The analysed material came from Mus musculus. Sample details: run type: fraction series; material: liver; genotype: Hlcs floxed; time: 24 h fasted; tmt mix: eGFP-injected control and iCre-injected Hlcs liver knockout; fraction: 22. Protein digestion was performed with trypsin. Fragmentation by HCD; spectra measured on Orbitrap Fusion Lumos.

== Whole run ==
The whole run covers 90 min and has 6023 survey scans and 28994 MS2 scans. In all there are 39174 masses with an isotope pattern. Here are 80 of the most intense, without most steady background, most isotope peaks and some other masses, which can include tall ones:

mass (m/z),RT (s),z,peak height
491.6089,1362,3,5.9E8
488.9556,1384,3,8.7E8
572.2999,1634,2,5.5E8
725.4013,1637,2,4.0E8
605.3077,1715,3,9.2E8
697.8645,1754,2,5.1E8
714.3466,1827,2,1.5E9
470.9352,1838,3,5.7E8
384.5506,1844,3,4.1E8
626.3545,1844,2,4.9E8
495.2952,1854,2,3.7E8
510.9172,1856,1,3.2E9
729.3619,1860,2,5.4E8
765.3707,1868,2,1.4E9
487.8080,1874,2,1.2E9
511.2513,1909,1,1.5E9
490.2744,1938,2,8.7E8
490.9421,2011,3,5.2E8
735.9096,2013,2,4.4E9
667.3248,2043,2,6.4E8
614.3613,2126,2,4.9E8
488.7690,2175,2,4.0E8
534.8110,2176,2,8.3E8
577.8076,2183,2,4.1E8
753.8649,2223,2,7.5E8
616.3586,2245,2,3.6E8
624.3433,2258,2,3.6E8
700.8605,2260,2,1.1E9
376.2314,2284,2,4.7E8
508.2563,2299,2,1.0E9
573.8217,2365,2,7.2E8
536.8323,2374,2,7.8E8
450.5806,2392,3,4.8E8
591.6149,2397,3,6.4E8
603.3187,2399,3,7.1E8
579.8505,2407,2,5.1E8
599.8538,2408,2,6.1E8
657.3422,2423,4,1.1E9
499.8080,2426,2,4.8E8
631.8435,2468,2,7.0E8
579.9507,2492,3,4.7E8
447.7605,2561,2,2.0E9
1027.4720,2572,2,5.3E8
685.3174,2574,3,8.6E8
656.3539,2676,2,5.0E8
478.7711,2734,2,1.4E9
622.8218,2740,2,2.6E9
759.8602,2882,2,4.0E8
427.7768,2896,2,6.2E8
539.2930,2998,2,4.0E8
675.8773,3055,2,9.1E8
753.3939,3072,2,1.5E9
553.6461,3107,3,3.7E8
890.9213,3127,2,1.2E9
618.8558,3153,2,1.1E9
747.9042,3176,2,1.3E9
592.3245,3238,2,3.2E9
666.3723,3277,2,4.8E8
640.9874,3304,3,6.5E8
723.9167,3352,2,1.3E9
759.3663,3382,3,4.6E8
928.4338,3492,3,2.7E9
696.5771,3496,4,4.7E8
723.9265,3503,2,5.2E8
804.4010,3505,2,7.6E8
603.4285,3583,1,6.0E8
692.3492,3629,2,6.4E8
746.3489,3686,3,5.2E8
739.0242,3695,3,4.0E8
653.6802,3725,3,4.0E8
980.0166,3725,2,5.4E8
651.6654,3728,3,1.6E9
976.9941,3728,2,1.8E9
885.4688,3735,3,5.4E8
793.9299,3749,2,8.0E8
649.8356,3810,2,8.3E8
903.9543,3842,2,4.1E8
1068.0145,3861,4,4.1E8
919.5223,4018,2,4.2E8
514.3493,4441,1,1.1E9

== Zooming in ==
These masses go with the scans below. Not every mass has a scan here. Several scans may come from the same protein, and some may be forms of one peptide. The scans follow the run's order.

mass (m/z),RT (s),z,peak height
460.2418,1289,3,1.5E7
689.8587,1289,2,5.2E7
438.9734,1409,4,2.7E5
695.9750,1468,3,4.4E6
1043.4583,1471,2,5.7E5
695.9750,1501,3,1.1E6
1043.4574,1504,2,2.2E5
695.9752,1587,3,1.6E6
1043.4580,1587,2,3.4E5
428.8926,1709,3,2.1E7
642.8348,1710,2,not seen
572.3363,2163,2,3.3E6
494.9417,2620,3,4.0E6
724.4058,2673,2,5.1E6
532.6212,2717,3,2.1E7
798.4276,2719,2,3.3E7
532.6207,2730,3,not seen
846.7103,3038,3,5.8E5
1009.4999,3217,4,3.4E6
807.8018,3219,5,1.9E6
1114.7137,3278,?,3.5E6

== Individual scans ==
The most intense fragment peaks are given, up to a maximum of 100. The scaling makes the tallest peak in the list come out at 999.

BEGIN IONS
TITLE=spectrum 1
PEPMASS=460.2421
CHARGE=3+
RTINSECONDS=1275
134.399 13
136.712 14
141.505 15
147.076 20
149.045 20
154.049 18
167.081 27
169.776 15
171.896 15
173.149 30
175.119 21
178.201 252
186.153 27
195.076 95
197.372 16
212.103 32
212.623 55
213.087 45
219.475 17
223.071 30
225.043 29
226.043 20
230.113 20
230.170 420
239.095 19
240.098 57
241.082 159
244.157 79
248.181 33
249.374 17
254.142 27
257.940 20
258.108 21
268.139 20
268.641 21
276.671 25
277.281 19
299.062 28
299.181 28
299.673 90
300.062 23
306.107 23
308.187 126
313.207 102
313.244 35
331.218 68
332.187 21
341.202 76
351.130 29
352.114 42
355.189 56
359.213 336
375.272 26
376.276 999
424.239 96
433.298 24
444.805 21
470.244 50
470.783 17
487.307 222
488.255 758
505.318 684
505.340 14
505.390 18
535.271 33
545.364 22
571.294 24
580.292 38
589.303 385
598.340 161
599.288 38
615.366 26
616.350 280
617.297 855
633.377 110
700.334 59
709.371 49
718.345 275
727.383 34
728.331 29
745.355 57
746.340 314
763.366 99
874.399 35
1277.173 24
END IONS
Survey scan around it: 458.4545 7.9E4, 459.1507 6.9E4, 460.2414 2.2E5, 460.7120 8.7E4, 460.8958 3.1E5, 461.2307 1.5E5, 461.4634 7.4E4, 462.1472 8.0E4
Rank 1: [TMT6plex]-EEEEQEK[TMT6plex] [99%]
Source protein: Caldesmon 1 (Cald1, E9QA15)
Peaks accounted for:
* 376.28 = y1
* 505.32 = y2
* 633.38 = y3
* 359.21 = b1
* 488.26 = b2
* 617.30 = b3
* 746.34 = b4
* 874.40 = b5
* 487.31 = y2-H2O
* 244.16 = y2-H2O++
* 615.37 = y3-H2O
* 616.35 = y3-NH3
* 308.19 = y3-H2O++
* 470.24 = b2-H2O
* 599.29 = b3-H2O
* 728.33 = b4-H2O
* 331.22 = a1
* 589.30 = a3
* 718.35 = a4
* 230.11 = int EQ-CO
* 240.10 = int EQ-H2O
* 258.11 = int EQ
* 230.17 = tag ion

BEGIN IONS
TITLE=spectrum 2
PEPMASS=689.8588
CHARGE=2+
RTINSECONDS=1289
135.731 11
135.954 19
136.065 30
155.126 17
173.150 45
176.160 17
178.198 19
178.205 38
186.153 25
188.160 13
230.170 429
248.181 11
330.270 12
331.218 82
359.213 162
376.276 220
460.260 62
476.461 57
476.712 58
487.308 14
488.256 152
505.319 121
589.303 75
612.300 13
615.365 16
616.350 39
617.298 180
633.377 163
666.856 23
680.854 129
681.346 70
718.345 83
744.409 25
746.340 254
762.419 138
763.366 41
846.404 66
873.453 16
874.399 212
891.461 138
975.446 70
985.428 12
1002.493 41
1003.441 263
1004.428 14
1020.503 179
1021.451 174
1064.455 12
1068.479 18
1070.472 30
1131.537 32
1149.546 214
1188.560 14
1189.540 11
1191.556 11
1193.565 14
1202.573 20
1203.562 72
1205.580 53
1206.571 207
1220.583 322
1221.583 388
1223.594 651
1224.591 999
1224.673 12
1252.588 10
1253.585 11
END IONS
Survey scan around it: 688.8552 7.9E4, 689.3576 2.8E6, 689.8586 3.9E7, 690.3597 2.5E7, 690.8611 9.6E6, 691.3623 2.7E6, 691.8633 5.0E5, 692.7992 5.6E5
The same neutral mass as scan 1, in a different charge state and at about the same time. The peaks in common include that scan's b1, b2, b3, b4, b5, y1, y2 and y3.
Rank 1: [TMT6plex]-EEEEQEK[TMT6plex] [99%]
Source protein: Caldesmon 1 (Cald1, E9QA15)
Peaks accounted for:
* 376.28 = y1
* 505.32 = y2
* 633.38 = y3
* 762.42 = y4
* 891.46 = y5
* 1020.50 = y6
* 359.21 = b1
* 488.26 = b2
* 617.30 = b3
* 746.34 = b4
* 874.40 = b5
* 1003.44 = b6
* 487.31 = y2-H2O
* 615.37 = y3-H2O
* 616.35 = y3-NH3
* 744.41 = y4-H2O
* 873.45 = y5-H2O
* 1002.49 = y6-H2O
* 985.43 = b6-H2O
* 331.22 = a1
* 460.26 = a2
* 589.30 = a3
* 718.35 = a4
* 846.40 = a5
* 975.45 = a6
* 680.85 = prec-H2O++
* 681.35 = prec-NH3++
* 230.17 = tag ion

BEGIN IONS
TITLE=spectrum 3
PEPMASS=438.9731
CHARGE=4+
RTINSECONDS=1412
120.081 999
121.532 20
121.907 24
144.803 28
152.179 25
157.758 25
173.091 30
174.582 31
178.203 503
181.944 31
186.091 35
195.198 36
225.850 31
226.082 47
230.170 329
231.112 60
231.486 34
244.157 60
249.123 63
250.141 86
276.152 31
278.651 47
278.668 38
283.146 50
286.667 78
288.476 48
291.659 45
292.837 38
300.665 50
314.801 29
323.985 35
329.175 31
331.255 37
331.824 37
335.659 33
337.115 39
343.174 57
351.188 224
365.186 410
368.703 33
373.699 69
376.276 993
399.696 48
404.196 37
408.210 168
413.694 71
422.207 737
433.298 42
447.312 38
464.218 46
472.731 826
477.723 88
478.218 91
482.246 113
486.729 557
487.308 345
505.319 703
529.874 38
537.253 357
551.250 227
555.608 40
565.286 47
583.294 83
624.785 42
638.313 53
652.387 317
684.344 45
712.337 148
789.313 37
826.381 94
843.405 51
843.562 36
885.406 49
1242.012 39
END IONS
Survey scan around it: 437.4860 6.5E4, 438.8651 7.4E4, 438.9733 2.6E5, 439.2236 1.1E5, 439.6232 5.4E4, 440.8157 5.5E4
Rank 1: RRGETENEEFEK[TMT6plex] [99%]
Source protein: Caldesmon 1 (Cald1, E9QA15)
Peaks accounted for:
* 376.28 = y1
* 505.32 = y2
* 652.39 = y3
* 250.14 = b4++
* 300.67 = b5++
* 365.19 = b6++
* 843.41 = b7
* 422.21 = b7++
* 486.73 = b8++
* 551.25 = b9++
* 624.79 = b10++
* 487.31 = y2-H2O
* 244.16 = y2-H2O++
* 482.25 = b4-NH3
* 583.29 = b5-NH3
* 291.66 = b5-H2O++
* 712.34 = b6-NH3
* 826.38 = b7-NH3
* 413.69 = b7-NH3++
* 477.72 = b8-H2O++
* 478.22 = b8-NH3++
* 343.17 = int RGE
* 120.08 = imm F
* 230.17 = tag ion

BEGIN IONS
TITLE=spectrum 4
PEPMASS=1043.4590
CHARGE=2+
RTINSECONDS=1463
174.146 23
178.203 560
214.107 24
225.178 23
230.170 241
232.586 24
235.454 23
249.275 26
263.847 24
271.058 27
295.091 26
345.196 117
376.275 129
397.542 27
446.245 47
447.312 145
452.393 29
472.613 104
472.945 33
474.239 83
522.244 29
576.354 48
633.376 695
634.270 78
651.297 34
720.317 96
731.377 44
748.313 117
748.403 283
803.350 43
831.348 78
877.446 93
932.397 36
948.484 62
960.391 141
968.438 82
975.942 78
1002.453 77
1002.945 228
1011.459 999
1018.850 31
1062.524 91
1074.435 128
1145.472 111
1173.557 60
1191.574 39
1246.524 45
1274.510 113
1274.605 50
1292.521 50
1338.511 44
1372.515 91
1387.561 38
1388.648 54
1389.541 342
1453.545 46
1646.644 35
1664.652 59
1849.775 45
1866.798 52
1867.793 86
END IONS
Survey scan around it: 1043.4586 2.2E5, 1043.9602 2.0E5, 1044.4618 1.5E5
Rank 1: [TMT6plex]-DEC[Carbamidomethyl]NM[Oxidation]ENAEN[Deamidated]GEAK[TMT6plex] [99%]
Source protein: High mobility group nucleosome-binding domain-containing protein 5 (Hmgn5, Q9JL35)
Peaks accounted for:
* 376.28 = y1
* 447.31 = y2
* 576.35 = y3
* 633.38 = y4
* 748.40 = y5
* 877.45 = y6
* 948.48 = y7
* 1062.52 = y8
* 1191.57 = y9
* 345.20 = b1
* 474.24 = b2
* 634.27 = b3
* 748.31 = b4
* 1338.51 = b9
* 1453.55 = b10
* 731.38 = y5-NH3
* 1173.56 = y9-H2O
* 1274.61 = y10-CH4SO
* 1388.65 = y11-CH4SO
* 831.35 = b5-CH4SO
* 960.39 = b6-CH4SO
* 1074.44 = b7-CH4SO
* 1145.47 = b8-CH4SO
* 1274.51 = b9-CH4SO
* 1389.54 = b10-CH4SO
* 1646.64 = b13-CH4SO
* 446.25 = a2
* 720.32 = a4
* 1011.46 = prec-CH4SO++
* 230.17 = tag ion

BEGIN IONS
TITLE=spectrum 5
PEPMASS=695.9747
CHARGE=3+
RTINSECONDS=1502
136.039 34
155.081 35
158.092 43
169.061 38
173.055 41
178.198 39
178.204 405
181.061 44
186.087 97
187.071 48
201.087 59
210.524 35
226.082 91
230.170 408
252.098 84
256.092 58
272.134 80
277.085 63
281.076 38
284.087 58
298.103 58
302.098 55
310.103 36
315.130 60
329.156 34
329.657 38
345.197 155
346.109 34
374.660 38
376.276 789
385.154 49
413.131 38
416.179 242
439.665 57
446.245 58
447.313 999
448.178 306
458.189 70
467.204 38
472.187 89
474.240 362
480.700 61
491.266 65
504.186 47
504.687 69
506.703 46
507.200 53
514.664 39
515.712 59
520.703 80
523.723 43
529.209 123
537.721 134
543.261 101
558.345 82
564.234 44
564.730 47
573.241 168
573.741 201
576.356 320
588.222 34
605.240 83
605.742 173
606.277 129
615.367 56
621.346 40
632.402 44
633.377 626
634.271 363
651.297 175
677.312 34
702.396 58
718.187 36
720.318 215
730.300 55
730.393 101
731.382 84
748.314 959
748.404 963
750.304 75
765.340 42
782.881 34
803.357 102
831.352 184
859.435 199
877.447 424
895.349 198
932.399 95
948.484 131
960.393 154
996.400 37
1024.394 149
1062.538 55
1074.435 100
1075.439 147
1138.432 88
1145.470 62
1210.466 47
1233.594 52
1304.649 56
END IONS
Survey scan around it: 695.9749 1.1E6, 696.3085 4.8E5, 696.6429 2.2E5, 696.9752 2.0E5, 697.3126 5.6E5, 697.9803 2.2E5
The same neutral mass as scan 4, in a different charge state. Shared peaks include that scan's b4, y1, y2, y3, y4, y5, y6 and y7.
Rank 1: [TMT6plex]-DEC[Carbamidomethyl]NM[Oxidation]ENAEN[Deamidated]GEAK[TMT6plex] [99%]
Source protein: High mobility group nucleosome-binding domain-containing protein 5 (Hmgn5, Q9JL35)
Peaks accounted for:
* 376.28 = y1
* 447.31 = y2
* 576.36 = y3
* 633.38 = y4
* 748.40 = y5
* 877.45 = y6
* 948.48 = y7
* 345.20 = b1
* 474.24 = b2
* 634.27 = b3
* 748.31 = b4
* 895.35 = b5
* 1024.39 = b6
* 1138.43 = b7
* 558.35 = y3-H2O
* 615.37 = y4-H2O
* 730.39 = y5-H2O
* 731.38 = y5-NH3
* 859.44 = y6-H2O
* 730.30 = b4-H2O
* 831.35 = b5-CH4SO
* 960.39 = b6-CH4SO
* 1074.44 = b7-CH4SO
* 1145.47 = b8-CH4SO
* 446.25 = a2
* 606.28 = a3
* 720.32 = a4
* 996.40 = a6
* 158.09 = int NA-CO
* 169.06 = int GE-H2O
* 173.06 = int N[Deamidated]G
* 186.09 = int NA
* 187.07 = int GE
* 201.09 = int AE
* 277.09 = int M[Oxidation]E
* 284.09 = int EN[Deamidated]G-H2O
* 302.10 = int EN[Deamidated]G
* 315.13 = int ENA
* 230.17 = tag ion

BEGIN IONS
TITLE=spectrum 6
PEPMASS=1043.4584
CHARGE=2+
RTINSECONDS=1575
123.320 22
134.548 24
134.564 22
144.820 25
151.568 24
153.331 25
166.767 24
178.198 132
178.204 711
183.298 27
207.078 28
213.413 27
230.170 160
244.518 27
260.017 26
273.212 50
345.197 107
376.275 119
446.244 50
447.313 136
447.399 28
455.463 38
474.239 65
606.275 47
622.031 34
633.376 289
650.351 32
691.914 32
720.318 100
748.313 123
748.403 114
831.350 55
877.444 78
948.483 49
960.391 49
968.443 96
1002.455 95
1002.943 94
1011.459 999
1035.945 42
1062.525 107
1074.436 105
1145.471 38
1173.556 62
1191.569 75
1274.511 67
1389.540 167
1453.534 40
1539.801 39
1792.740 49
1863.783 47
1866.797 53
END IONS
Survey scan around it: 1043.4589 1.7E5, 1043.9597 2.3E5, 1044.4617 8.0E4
Same neutral mass as scan 5, in a different charge state. Recurring here: scan 5's b2, b4, y1, y2, y4, y5, y6 and y7.
Rank 1: [TMT6plex]-DEC[Carbamidomethyl]NM[Oxidation]ENAEN[Deamidated]GEAK[TMT6plex] [99%]
Source protein: High mobility group nucleosome-binding domain-containing protein 5 (Hmgn5, Q9JL35)
Peaks accounted for:
* 376.28 = y1
* 447.31 = y2
* 633.38 = y4
* 748.40 = y5
* 877.44 = y6
* 948.48 = y7
* 1062.53 = y8
* 1191.57 = y9
* 345.20 = b1
* 474.24 = b2
* 748.31 = b4
* 1453.53 = b10
* 1173.56 = y9-H2O
* 831.35 = b5-CH4SO
* 960.39 = b6-CH4SO
* 1074.44 = b7-CH4SO
* 1145.47 = b8-CH4SO
* 1274.51 = b9-CH4SO
* 1389.54 = b10-CH4SO
* 446.24 = a2
* 606.28 = a3
* 720.32 = a4
* 1011.46 = prec-CH4SO++
* 230.17 = tag ion

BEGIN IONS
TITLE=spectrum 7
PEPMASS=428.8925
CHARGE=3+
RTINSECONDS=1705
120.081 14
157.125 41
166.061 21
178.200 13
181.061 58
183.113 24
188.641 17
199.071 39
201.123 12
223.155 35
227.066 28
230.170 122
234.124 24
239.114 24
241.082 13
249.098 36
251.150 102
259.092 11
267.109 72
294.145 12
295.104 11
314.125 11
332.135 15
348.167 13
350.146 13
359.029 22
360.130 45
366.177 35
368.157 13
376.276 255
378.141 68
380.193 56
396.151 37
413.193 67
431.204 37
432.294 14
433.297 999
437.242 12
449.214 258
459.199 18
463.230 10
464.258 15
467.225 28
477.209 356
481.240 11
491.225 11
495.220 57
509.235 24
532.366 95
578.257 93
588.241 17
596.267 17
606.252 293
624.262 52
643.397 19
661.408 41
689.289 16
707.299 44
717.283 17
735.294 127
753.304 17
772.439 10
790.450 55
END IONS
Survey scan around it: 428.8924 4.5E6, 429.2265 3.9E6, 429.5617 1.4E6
Rank 1: EDLHEEVGK[TMT6plex] [99%]
Source protein: High mobility group nucleosome-binding domain-containing protein 5 (Hmgn5, Q9JL35)
Peaks accounted for:
* 376.28 = y1
* 188.64 = y1++
* 433.30 = y2
* 532.37 = y3
* 661.41 = y4
* 790.45 = y5
* 464.26 = y6++
* 495.22 = b4
* 624.26 = b5
* 753.30 = b6
* 643.40 = y4-H2O
* 772.44 = y5-H2O
* 227.07 = b2-H2O
* 477.21 = b4-H2O
* 606.25 = b5-H2O
* 735.29 = b6-H2O
* 467.23 = a4
* 596.27 = a5
* 223.16 = int LH-CO
* 239.11 = int HE-CO
* 241.08 = int EE-H2O
* 249.10 = int HE-H2O
* 251.15 = int LH
* 259.09 = int EE
* 267.11 = int HE
* 366.18 = int DLH
* 378.14 = int HEE-H2O
* 380.19 = int LHE
* 396.15 = int HEE
* 509.24 = int LHEE
* 230.17 = tag ion

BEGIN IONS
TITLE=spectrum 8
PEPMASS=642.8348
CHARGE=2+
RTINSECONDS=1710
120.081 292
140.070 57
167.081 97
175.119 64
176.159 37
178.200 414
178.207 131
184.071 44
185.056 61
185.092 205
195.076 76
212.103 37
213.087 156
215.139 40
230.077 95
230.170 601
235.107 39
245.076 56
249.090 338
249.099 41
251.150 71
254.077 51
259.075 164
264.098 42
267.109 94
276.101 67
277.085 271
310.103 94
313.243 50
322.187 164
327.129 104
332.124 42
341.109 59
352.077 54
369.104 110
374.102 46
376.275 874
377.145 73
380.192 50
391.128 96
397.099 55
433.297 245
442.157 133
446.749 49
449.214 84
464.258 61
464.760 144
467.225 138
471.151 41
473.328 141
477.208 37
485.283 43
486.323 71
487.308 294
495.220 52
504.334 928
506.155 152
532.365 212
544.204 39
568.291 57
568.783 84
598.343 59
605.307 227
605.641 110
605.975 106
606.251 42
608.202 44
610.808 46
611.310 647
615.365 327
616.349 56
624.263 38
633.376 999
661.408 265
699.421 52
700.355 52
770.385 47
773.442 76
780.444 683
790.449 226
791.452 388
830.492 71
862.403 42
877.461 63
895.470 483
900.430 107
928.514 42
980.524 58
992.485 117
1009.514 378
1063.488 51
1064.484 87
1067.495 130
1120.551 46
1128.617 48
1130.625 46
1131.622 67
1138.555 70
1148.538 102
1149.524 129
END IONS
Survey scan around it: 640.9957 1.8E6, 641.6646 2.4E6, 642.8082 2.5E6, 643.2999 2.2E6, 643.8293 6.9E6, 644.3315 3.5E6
Same neutral mass as scan 7, in a different charge state and at about the same time. Shared peaks include scan 7's b4, b5, y1, y2, y3, y4, y5 and y6++.
Rank 1: EDLHEEVGK[TMT6plex] [90%]
Source protein: High mobility group nucleosome-binding domain-containing protein 5 (Hmgn5, Q9JL35)
Peaks accounted for:
* 376.28 = y1
* 433.30 = y2
* 532.37 = y3
* 661.41 = y4
* 790.45 = y5
* 464.26 = y6++
* 245.08 = b2
* 495.22 = b4
* 624.26 = b5
* 477.21 = b4-H2O
* 606.25 = b5-H2O
* 467.23 = a4
* 230.17 = tag ion

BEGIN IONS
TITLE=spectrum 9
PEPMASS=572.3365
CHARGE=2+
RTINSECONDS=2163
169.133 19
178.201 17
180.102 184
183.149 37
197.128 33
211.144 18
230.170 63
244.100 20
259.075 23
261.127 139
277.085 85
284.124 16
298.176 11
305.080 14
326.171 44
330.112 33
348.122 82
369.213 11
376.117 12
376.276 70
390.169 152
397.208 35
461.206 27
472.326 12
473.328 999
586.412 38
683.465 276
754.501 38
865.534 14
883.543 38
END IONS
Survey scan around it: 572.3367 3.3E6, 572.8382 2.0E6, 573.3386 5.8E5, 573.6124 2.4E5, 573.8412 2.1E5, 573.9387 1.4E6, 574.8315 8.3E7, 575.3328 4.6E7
Rank 1: IM[Oxidation]EAPIPK[TMT6plex] [99%]
Source protein: High mobility group nucleosome-binding domain-containing protein 5 (Hmgn5, Q9JL35)
Peaks accounted for:
* 376.28 = y1
* 473.33 = y2
* 586.41 = y3
* 683.47 = y4
* 754.50 = y5
* 883.54 = y6
* 261.13 = b2
* 390.17 = b3
* 461.21 = b4
* 865.53 = y6-H2O
* 197.13 = b2-CH4SO
* 326.17 = b3-CH4SO
* 397.21 = b4-CH4SO
* 183.15 = int PI-CO
* 211.14 = int PI
* 259.08 = int M[Oxidation]E-H2O
* 277.09 = int M[Oxidation]E
* 330.11 = int M[Oxidation]EA-H2O
* 348.12 = int M[Oxidation]EA
* 230.17 = tag ion

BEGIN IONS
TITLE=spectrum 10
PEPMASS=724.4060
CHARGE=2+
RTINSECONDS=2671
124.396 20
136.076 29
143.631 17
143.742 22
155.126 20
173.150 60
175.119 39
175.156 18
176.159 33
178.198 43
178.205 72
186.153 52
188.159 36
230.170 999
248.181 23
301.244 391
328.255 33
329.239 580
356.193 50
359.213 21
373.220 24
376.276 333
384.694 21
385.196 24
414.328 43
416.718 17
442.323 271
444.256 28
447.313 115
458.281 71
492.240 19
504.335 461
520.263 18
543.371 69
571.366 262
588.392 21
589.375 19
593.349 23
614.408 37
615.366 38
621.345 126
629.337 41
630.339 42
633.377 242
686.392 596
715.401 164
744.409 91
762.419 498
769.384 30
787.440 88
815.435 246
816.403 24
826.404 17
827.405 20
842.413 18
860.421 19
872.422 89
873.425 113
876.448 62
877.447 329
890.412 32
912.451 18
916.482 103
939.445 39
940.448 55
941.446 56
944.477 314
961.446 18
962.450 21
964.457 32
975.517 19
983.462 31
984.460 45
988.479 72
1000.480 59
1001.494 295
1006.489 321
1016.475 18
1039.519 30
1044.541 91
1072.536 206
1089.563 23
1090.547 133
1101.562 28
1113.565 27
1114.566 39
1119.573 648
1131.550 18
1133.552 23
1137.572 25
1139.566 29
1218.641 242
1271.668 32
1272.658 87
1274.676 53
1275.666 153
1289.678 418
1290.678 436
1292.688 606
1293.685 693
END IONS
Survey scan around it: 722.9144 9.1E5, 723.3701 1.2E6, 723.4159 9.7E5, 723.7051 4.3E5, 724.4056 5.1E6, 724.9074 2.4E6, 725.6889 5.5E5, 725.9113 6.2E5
Rank 1: [TMT6plex]-VLEDEEGAK[TMT6plex] [99%]
Source protein: Exosome complex exonuclease RRP42 (Exosc7, Q9D0M0)
Peaks accounted for:
* 376.28 = y1
* 447.31 = y2
* 504.34 = y3
* 633.38 = y4
* 762.42 = y5
* 877.45 = y6
* 1006.49 = y7
* 1119.57 = y8
* 329.24 = b1
* 442.32 = b2
* 571.37 = b3
* 686.39 = b4
* 815.44 = b5
* 944.48 = b6
* 1001.49 = b7
* 1072.54 = b8
* 615.37 = y4-H2O
* 744.41 = y5-H2O
* 860.42 = y6-NH3
* 988.48 = y7-H2O
* 1101.56 = y8-H2O
* 301.24 = a1
* 414.33 = a2
* 543.37 = a3
* 787.44 = a5
* 916.48 = a6
* 1044.54 = a8
* 715.40 = prec-H2O++
* 230.17 = tag ion

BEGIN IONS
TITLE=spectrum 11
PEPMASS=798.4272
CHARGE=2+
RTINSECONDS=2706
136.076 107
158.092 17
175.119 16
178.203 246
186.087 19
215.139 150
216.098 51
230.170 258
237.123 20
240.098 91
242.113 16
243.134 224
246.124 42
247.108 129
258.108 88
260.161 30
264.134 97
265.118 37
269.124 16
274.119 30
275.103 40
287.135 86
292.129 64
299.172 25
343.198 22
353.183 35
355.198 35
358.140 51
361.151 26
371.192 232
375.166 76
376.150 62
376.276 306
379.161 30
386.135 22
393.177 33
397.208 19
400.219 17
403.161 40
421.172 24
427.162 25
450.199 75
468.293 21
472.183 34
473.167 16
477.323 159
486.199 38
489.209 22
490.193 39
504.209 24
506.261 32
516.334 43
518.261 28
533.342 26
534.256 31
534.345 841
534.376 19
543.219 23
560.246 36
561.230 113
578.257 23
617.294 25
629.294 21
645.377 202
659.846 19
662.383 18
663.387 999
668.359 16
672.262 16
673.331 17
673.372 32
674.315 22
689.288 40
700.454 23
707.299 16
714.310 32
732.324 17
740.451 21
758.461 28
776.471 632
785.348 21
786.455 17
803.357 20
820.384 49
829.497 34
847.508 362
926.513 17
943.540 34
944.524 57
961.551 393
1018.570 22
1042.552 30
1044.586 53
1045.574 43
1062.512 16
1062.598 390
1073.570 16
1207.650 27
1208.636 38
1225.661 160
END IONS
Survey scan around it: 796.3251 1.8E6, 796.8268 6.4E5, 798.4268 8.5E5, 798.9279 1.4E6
Rank 1: LEQYTNAIEGTK[TMT6plex] [99%]
Source protein: Caldesmon 1 (Cald1, E9QA15)
Peaks accounted for:
* 376.28 = y1
* 477.32 = y2
* 534.35 = y3
* 663.39 = y4
* 776.47 = y5
* 847.51 = y6
* 961.55 = y7
* 1062.60 = y8
* 1225.66 = y9
* 243.13 = b2
* 371.19 = b3
* 534.26 = b4
* 820.38 = b7
* 1062.51 = b9
* 516.33 = y3-H2O
* 645.38 = y4-H2O
* 758.46 = y5-H2O
* 829.50 = y6-H2O
* 943.54 = y7-H2O
* 944.52 = y7-NH3
* 1044.59 = y8-H2O
* 1045.57 = y8-NH3
* 1207.65 = y9-H2O
* 1208.64 = y9-NH3
* 668.36 = y10-H2O++
* 353.18 = b3-H2O
* 617.29 = b5-H2O
* 732.32 = b6-NH3
* 803.36 = b7-NH3
* 215.14 = a2
* 343.20 = a3
* 506.26 = a4
* 158.09 = int NA-CO
* 186.09 = int NA
* 216.10 = int TN
* 237.12 = int YT-CO
* 240.10 = int EQ-H2O
* 247.11 = int YT-H2O
* 258.11 = int EQ
* 264.13 = int QY-CO
* 265.12 = int YT
* 269.12 = int TNA-H2O
* 287.14 = int TNA
* 292.13 = int QY
* 299.17 = int NAI
* 361.15 = int YTN-H2O
* 375.17 = int QYT-H2O
* 379.16 = int YTN
* 393.18 = int QYT
* 400.22 = int TNAI
* 403.16 = int EQY-H2O
* 421.17 = int EQY
* 450.20 = int YTNA
* 136.08 = imm Y
* 230.17 = tag ion

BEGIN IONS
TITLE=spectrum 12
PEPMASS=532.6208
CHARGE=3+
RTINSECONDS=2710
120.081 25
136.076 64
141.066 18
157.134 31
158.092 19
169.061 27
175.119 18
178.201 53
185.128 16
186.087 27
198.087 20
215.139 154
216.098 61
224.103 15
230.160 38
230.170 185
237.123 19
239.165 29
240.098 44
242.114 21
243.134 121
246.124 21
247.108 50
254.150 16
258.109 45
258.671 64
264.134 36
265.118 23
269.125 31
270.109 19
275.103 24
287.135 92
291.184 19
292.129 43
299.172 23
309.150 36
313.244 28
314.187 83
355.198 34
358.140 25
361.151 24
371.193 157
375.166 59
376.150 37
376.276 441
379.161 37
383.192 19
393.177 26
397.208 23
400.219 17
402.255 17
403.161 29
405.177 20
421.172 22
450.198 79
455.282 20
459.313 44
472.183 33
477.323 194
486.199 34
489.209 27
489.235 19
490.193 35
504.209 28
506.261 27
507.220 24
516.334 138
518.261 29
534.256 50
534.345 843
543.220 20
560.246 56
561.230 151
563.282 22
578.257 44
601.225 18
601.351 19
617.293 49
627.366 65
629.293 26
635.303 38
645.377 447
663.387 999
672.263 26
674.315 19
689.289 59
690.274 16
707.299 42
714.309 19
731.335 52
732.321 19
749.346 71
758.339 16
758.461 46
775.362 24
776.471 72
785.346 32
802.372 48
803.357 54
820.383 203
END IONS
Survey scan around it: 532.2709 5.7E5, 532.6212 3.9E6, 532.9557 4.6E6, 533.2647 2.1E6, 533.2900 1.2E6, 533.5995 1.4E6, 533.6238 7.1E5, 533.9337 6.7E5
The same neutral mass as scan 11, at another charge and at about the same time. The peaks in common include that scan's b3, b4, b7, y1, y2, y3, y4 and y5.
Rank 1: LEQYTNAIEGTK[TMT6plex] [99%]
Source protein: Caldesmon 1 (Cald1, E9QA15)
Peaks accounted for:
* 376.28 = y1
* 477.32 = y2
* 239.17 = y2++
* 534.35 = y3
* 663.39 = y4
* 776.47 = y5
* 243.13 = b2
* 371.19 = b3
* 534.26 = b4
* 635.30 = b5
* 749.35 = b6
* 820.38 = b7
* 459.31 = y2-H2O
* 230.16 = y2-H2O++
* 516.33 = y3-H2O
* 258.67 = y3-H2O++
* 645.38 = y4-H2O
* 758.46 = y5-H2O
* 617.29 = b5-H2O
* 731.34 = b6-H2O
* 732.32 = b6-NH3
* 802.37 = b7-H2O
* 803.36 = b7-NH3
* 215.14 = a2
* 506.26 = a4
* 157.13 = int AI-CO
* 158.09 = int NA-CO
* 185.13 = int AI
* 186.09 = int NA
* 198.09 = int TN-H2O
* 216.10 = int TN
* 237.12 = int YT-CO
* 240.10 = int EQ-H2O
* 247.11 = int YT-H2O
* 258.11 = int EQ
* 264.13 = int QY-CO
* 265.12 = int YT
* 269.13 = int TNA-H2O
* 287.14 = int TNA
* 292.13 = int QY
* 299.17 = int NAI
* 361.15 = int YTN-H2O
* 375.17 = int QYT-H2O
* 379.16 = int YTN
* 393.18 = int QYT
* 400.22 = int TNAI
* 403.16 = int EQY-H2O
* 421.17 = int EQY
* 450.20 = int YTNA
* 507.22 = int QYTN
* 136.08 = imm Y
* 230.17 = tag ion

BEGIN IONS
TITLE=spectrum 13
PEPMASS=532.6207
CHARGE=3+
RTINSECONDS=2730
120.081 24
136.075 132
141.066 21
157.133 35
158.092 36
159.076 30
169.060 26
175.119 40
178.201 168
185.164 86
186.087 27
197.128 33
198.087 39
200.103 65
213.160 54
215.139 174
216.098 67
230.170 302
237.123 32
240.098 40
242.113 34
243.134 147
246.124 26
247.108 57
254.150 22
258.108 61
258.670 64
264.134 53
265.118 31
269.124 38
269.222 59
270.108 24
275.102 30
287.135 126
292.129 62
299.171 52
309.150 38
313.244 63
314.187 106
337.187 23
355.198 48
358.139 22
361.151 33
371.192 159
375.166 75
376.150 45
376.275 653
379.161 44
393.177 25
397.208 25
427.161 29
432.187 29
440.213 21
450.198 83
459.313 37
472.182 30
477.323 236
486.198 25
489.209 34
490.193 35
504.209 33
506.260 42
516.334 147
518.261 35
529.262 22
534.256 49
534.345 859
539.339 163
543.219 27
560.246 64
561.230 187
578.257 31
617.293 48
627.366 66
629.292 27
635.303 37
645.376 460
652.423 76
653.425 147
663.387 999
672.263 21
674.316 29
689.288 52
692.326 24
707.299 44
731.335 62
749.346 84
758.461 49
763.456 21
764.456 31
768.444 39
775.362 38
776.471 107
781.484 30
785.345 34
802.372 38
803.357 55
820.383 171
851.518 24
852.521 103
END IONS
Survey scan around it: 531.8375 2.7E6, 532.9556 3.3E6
Same precursor as scan 12 and at about the same time. The peaks in common include scan 12's b5, b6, b7, y1, y2, y3, y4 and y5.
Rank 1: LEQYTNAIEGTK[TMT6plex] [99%]
Source protein: Caldesmon 1 (Cald1, E9QA15)
Peaks accounted for:
* 376.28 = y1
* 477.32 = y2
* 534.35 = y3
* 663.39 = y4
* 776.47 = y5
* 243.13 = b2
* 371.19 = b3
* 534.26 = b4
* 635.30 = b5
* 749.35 = b6
* 820.38 = b7
* 459.31 = y2-H2O
* 516.33 = y3-H2O
* 258.67 = y3-H2O++
* 645.38 = y4-H2O
* 758.46 = y5-H2O
* 617.29 = b5-H2O
* 731.34 = b6-H2O
* 802.37 = b7-H2O
* 803.36 = b7-NH3
* 215.14 = a2
* 506.26 = a4
* 141.07 = int GT-H2O
* 158.09 = int NA-CO
* 159.08 = int GT
* 186.09 = int NA
* 198.09 = int TN-H2O
* 216.10 = int TN
* 237.12 = int YT-CO
* 240.10 = int EQ-H2O
* 247.11 = int YT-H2O
* 258.11 = int EQ
* 264.13 = int QY-CO
* 265.12 = int YT
* 269.12 = int TNA-H2O
* 287.14 = int TNA
* 292.13 = int QY
* 299.17 = int NAI
* 361.15 = int YTN-H2O
* 375.17 = int QYT-H2O
* 379.16 = int YTN
* 393.18 = int QYT
* 450.20 = int YTNA
* 136.08 = imm Y
* 230.17 = tag ion

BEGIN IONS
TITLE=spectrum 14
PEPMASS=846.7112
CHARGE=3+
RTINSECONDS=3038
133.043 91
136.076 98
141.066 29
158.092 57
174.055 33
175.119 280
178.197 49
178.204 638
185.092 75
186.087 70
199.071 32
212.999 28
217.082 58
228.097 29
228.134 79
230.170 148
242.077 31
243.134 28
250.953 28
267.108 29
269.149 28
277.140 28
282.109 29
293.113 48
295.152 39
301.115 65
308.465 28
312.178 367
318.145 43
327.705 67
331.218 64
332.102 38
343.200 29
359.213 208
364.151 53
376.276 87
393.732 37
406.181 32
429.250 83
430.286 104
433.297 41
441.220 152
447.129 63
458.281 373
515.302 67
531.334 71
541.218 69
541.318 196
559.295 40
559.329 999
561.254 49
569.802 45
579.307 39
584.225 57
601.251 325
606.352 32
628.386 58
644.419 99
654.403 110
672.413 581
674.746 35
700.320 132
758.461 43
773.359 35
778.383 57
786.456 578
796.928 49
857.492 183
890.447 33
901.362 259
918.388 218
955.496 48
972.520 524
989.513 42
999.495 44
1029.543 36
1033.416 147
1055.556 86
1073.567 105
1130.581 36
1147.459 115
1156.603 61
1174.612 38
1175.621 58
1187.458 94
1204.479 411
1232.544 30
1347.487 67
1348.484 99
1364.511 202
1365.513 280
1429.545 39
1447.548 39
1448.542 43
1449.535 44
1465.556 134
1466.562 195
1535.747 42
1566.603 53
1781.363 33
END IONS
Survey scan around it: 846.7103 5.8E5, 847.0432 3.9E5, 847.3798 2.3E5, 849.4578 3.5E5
Rank 1: [TMT6plex]-EVTINADTTC[Carbamidomethyl]GNDW[Dioxidation]VC[Carbamidomethyl]EHR [90%]
Source protein: Pancreatic alpha-amylase 2a5 (Amy2a5, P00688)
Peaks accounted for:
* 175.12 = y1
* 312.18 = y2
* 441.22 = y3
* 601.25 = y4
* 700.32 = y5
* 918.39 = y6
* 1033.42 = y7
* 1147.46 = y8
* 1204.48 = y9
* 1364.51 = y10
* 1465.56 = y11
* 1566.60 = y12
* 359.21 = b1
* 458.28 = b2
* 559.33 = b3
* 672.41 = b4
* 786.46 = b5
* 857.49 = b6
* 972.52 = b7
* 1073.57 = b8
* 1174.61 = b9
* 158.09 = y1-NH3
* 295.15 = y2-NH3
* 584.23 = y4-NH3
* 901.36 = y6-NH3
* 1187.46 = y9-NH3
* 1347.49 = y10-NH3
* 1447.55 = y11-H2O
* 1448.54 = y11-NH3
* 541.32 = b3-H2O
* 654.40 = b4-H2O
* 955.50 = b7-NH3
* 1055.56 = b8-H2O
* 1156.60 = b9-H2O
* 331.22 = a1
* 430.29 = a2
* 531.33 = a3
* 644.42 = a4
* 758.46 = a5
* 186.09 = int NA
* 199.07 = int DT-H2O
* 217.08 = int DT
* 228.13 = int IN
* 267.11 = int EH
* 301.12 = int NAD
* 318.15 = int W[Dioxidation]V
* 332.10 = int C[Carbamidomethyl]GN
* 447.13 = int C[Carbamidomethyl]GND
* 133.04 = imm C(cam)
* 230.17 = tag ion
* 1348.48 = y10-NH3 M+1
* 1365.51 = y10 M+1
* 1449.54 = y11-NH3 M+1
* 1466.56 = y11 M+1

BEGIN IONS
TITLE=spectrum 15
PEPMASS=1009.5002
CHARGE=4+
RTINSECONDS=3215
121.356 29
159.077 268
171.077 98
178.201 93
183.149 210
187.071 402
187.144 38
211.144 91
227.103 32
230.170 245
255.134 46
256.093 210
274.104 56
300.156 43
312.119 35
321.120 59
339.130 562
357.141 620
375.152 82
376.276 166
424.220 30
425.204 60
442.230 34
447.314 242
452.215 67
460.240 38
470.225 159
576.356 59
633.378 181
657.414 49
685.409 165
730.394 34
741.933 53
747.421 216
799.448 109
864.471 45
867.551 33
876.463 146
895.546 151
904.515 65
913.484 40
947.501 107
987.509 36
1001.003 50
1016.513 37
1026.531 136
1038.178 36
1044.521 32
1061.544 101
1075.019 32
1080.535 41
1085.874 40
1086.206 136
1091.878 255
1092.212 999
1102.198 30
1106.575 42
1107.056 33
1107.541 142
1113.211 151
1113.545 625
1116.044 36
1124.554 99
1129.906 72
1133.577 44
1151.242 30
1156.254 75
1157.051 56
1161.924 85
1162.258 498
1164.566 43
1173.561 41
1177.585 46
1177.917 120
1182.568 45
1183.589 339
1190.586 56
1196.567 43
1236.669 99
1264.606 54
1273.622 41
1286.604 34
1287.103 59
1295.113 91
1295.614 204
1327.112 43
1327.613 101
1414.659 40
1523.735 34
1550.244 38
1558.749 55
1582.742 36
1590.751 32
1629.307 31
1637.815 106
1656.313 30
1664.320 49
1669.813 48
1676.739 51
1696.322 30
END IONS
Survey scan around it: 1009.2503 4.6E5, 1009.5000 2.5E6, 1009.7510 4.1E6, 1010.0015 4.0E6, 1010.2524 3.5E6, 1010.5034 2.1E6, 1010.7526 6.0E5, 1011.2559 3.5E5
Relative to scan 4, the neutral mass is about 1949.07 Da heavier. Shared peaks include scan 4's y1, y2, y3 and y4.
Rank 1: DASTIPIPETK[TMT6plex]PEDVK[TMT6plex]DEC[Carbamidomethyl]NM[Oxidation]ENAENGEAK[TMT6plex] [80%]; alternatively DASTIPIPETK[TMT6plex]P[Oxidation]EDVK[TMT6plex]DEC[Carbamidomethyl]NMENAENGEAK[TMT6plex] [5%]
The peaks do not settle the modification site.
Source protein: High mobility group nucleosome-binding domain-containing protein 5 (Hmgn5, Q9JL35)
Peaks accounted for, assuming the first:
* 376.28 = y1
* 447.31 = y2
* 576.36 = y3
* 633.38 = y4
* 747.42 = y5
* 876.46 = y6
* 947.50 = y7
* 1061.54 = y8
* 1190.59 = y9
* 1327.11 = y19++
* 1113.21 = y23+++
* 187.07 = b2
* 274.10 = b3
* 375.15 = b4
* 730.39 = y5-NH3
* 1044.52 = y8-NH3
* 1173.56 = y9-NH3
* 1273.62 = y10-CH4SO
* 1676.74 = y13-CH4SO
* 1295.11 = y19-CH4SO++
* 256.09 = b3-H2O
* 357.14 = b4-H2O
* 470.23 = b5-H2O
* 159.08 = a2
* 685.41 = int PETK[TMT6plex]
* 895.55 = int PIPETK[TMT6plex]
* 913.48 = int PEDVK[TMT6plex]D
* 230.17 = tag ion
* 1295.61 = y19-CH4SO++ M+1
* 1327.61 = y19++ M+1

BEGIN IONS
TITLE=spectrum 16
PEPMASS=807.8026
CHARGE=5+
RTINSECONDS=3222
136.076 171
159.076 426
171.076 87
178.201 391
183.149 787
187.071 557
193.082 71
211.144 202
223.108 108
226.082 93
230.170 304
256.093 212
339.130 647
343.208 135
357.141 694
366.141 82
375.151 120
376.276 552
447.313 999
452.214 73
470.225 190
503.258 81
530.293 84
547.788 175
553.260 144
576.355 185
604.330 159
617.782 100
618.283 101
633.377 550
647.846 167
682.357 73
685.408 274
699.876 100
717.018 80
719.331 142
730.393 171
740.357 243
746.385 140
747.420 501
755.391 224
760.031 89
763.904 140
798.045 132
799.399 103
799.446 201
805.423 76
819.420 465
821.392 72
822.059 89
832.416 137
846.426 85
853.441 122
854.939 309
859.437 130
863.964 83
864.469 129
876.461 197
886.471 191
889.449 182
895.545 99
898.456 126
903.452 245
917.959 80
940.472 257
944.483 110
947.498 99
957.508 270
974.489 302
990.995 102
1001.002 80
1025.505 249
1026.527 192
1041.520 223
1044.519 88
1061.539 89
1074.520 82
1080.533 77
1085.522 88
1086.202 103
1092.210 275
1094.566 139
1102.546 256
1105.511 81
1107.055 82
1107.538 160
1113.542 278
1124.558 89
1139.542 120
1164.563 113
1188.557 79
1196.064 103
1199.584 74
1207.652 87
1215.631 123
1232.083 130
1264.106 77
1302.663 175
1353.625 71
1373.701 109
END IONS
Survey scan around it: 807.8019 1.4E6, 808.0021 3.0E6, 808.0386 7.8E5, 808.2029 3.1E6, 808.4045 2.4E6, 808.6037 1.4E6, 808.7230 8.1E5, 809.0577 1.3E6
Against scan 4, this peptide measures about 1949.07 Da heavier. Recurring here: scan 4's y1, y2, y3 and y4.
Rank 1: DASTIPIPETK[TMT6plex]PEDVK[TMT6plex]DEC[Carbamidomethyl]NM[Oxidation]ENAENGEAK[TMT6plex] [65%]; alternatively DASTIPIP[Oxidation]ETK[TMT6plex]PEDVK[TMT6plex]DEC[Carbamidomethyl]NMENAENGEAK[TMT6plex] [10%]; alternatively DASTIP[Oxidation]IPETK[TMT6plex]PEDVK[TMT6plex]DEC[Carbamidomethyl]NMENAENGEAK[TMT6plex] [10%]
The peaks do not settle the modification site.
Source protein: High mobility group nucleosome-binding domain-containing protein 5 (Hmgn5, Q9JL35)
Peaks accounted for, assuming the first:
* 376.28 = y1
* 447.31 = y2
* 576.36 = y3
* 633.38 = y4
* 747.42 = y5
* 876.46 = y6
* 947.50 = y7
* 1061.54 = y8
* 187.07 = b2
* 375.15 = b4
* 730.39 = y5-NH3
* 859.44 = y6-NH3
* 1044.52 = y8-NH3
* 256.09 = b3-H2O
* 357.14 = b4-H2O
* 470.23 = b5-H2O
* 853.44 = b14-H2O++
* 159.08 = a2
* 685.41 = int PETK[TMT6plex]
* 895.55 = int PIPETK[TMT6plex]
* 230.17 = tag ion

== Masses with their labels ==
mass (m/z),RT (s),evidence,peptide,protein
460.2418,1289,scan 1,[TMT6plex]-EEEEQEK[TMT6plex],Cald1
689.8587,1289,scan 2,[TMT6plex]-EEEEQEK[TMT6plex],Cald1
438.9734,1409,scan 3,RRGETENEEFEK[TMT6plex],Cald1
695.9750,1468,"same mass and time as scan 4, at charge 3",[TMT6plex]-DEC[Carbamidomethyl]NM[Oxidation]ENAEN[Deamidated]GEAK[TMT6plex],Hmgn5
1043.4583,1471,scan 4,[TMT6plex]-DEC[Carbamidomethyl]NM[Oxidation]ENAEN[Deamidated]GEAK[TMT6plex],Hmgn5
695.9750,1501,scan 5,[TMT6plex]-DEC[Carbamidomethyl]NM[Oxidation]ENAEN[Deamidated]GEAK[TMT6plex],Hmgn5
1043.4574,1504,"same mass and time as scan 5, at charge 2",[TMT6plex]-DEC[Carbamidomethyl]NM[Oxidation]ENAEN[Deamidated]GEAK[TMT6plex],Hmgn5
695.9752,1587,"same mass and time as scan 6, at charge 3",[TMT6plex]-DEC[Carbamidomethyl]NM[Oxidation]ENAEN[Deamidated]GEAK[TMT6plex],Hmgn5
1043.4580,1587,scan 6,[TMT6plex]-DEC[Carbamidomethyl]NM[Oxidation]ENAEN[Deamidated]GEAK[TMT6plex],Hmgn5
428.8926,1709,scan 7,EDLHEEVGK[TMT6plex],Hmgn5
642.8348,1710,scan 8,EDLHEEVGK[TMT6plex],Hmgn5
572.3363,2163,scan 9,IM[Oxidation]EAPIPK[TMT6plex],Hmgn5
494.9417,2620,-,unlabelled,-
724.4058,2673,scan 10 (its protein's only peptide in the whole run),[TMT6plex]-VLEDEEGAK[TMT6plex],Exosc7 (rests on one peptide)
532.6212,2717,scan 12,LEQYTNAIEGTK[TMT6plex],Cald1
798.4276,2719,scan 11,LEQYTNAIEGTK[TMT6plex],Cald1
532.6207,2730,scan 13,LEQYTNAIEGTK[TMT6plex],Cald1
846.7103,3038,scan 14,[TMT6plex]-EVTINADTTC[Carbamidomethyl]GNDW[Dioxidation]VC[Carbamidomethyl]EHR,Amy2a5
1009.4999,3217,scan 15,DASTIPIPETK[TMT6plex]PEDVK[TMT6plex]DEC[Carbamidomethyl]NM[Oxidation]ENAENGEAK[TMT6plex] (site uncertain),Hmgn5
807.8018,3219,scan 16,DASTIPIPETK[TMT6plex]PEDVK[TMT6plex]DEC[Carbamidomethyl]NM[Oxidation]ENAENGEAK[TMT6plex] (site uncertain),Hmgn5
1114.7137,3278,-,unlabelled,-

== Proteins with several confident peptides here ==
- Scans 1, 2, 3, 11, 12 and 13: 3 peptides of Caldesmon 1 (Cald1, E9QA15). These scans cover residues 189-195, 518-529 and 654-665 of its 768 residues.
- Scans 4, 5, 6, 7, 8, 9, 15 and 16: 4 peptides of High mobility group nucleosome-binding domain-containing protein 5 (Hmgn5, Q9JL35). These scans cover residues 54-91 and 246-254 of its 406 residues.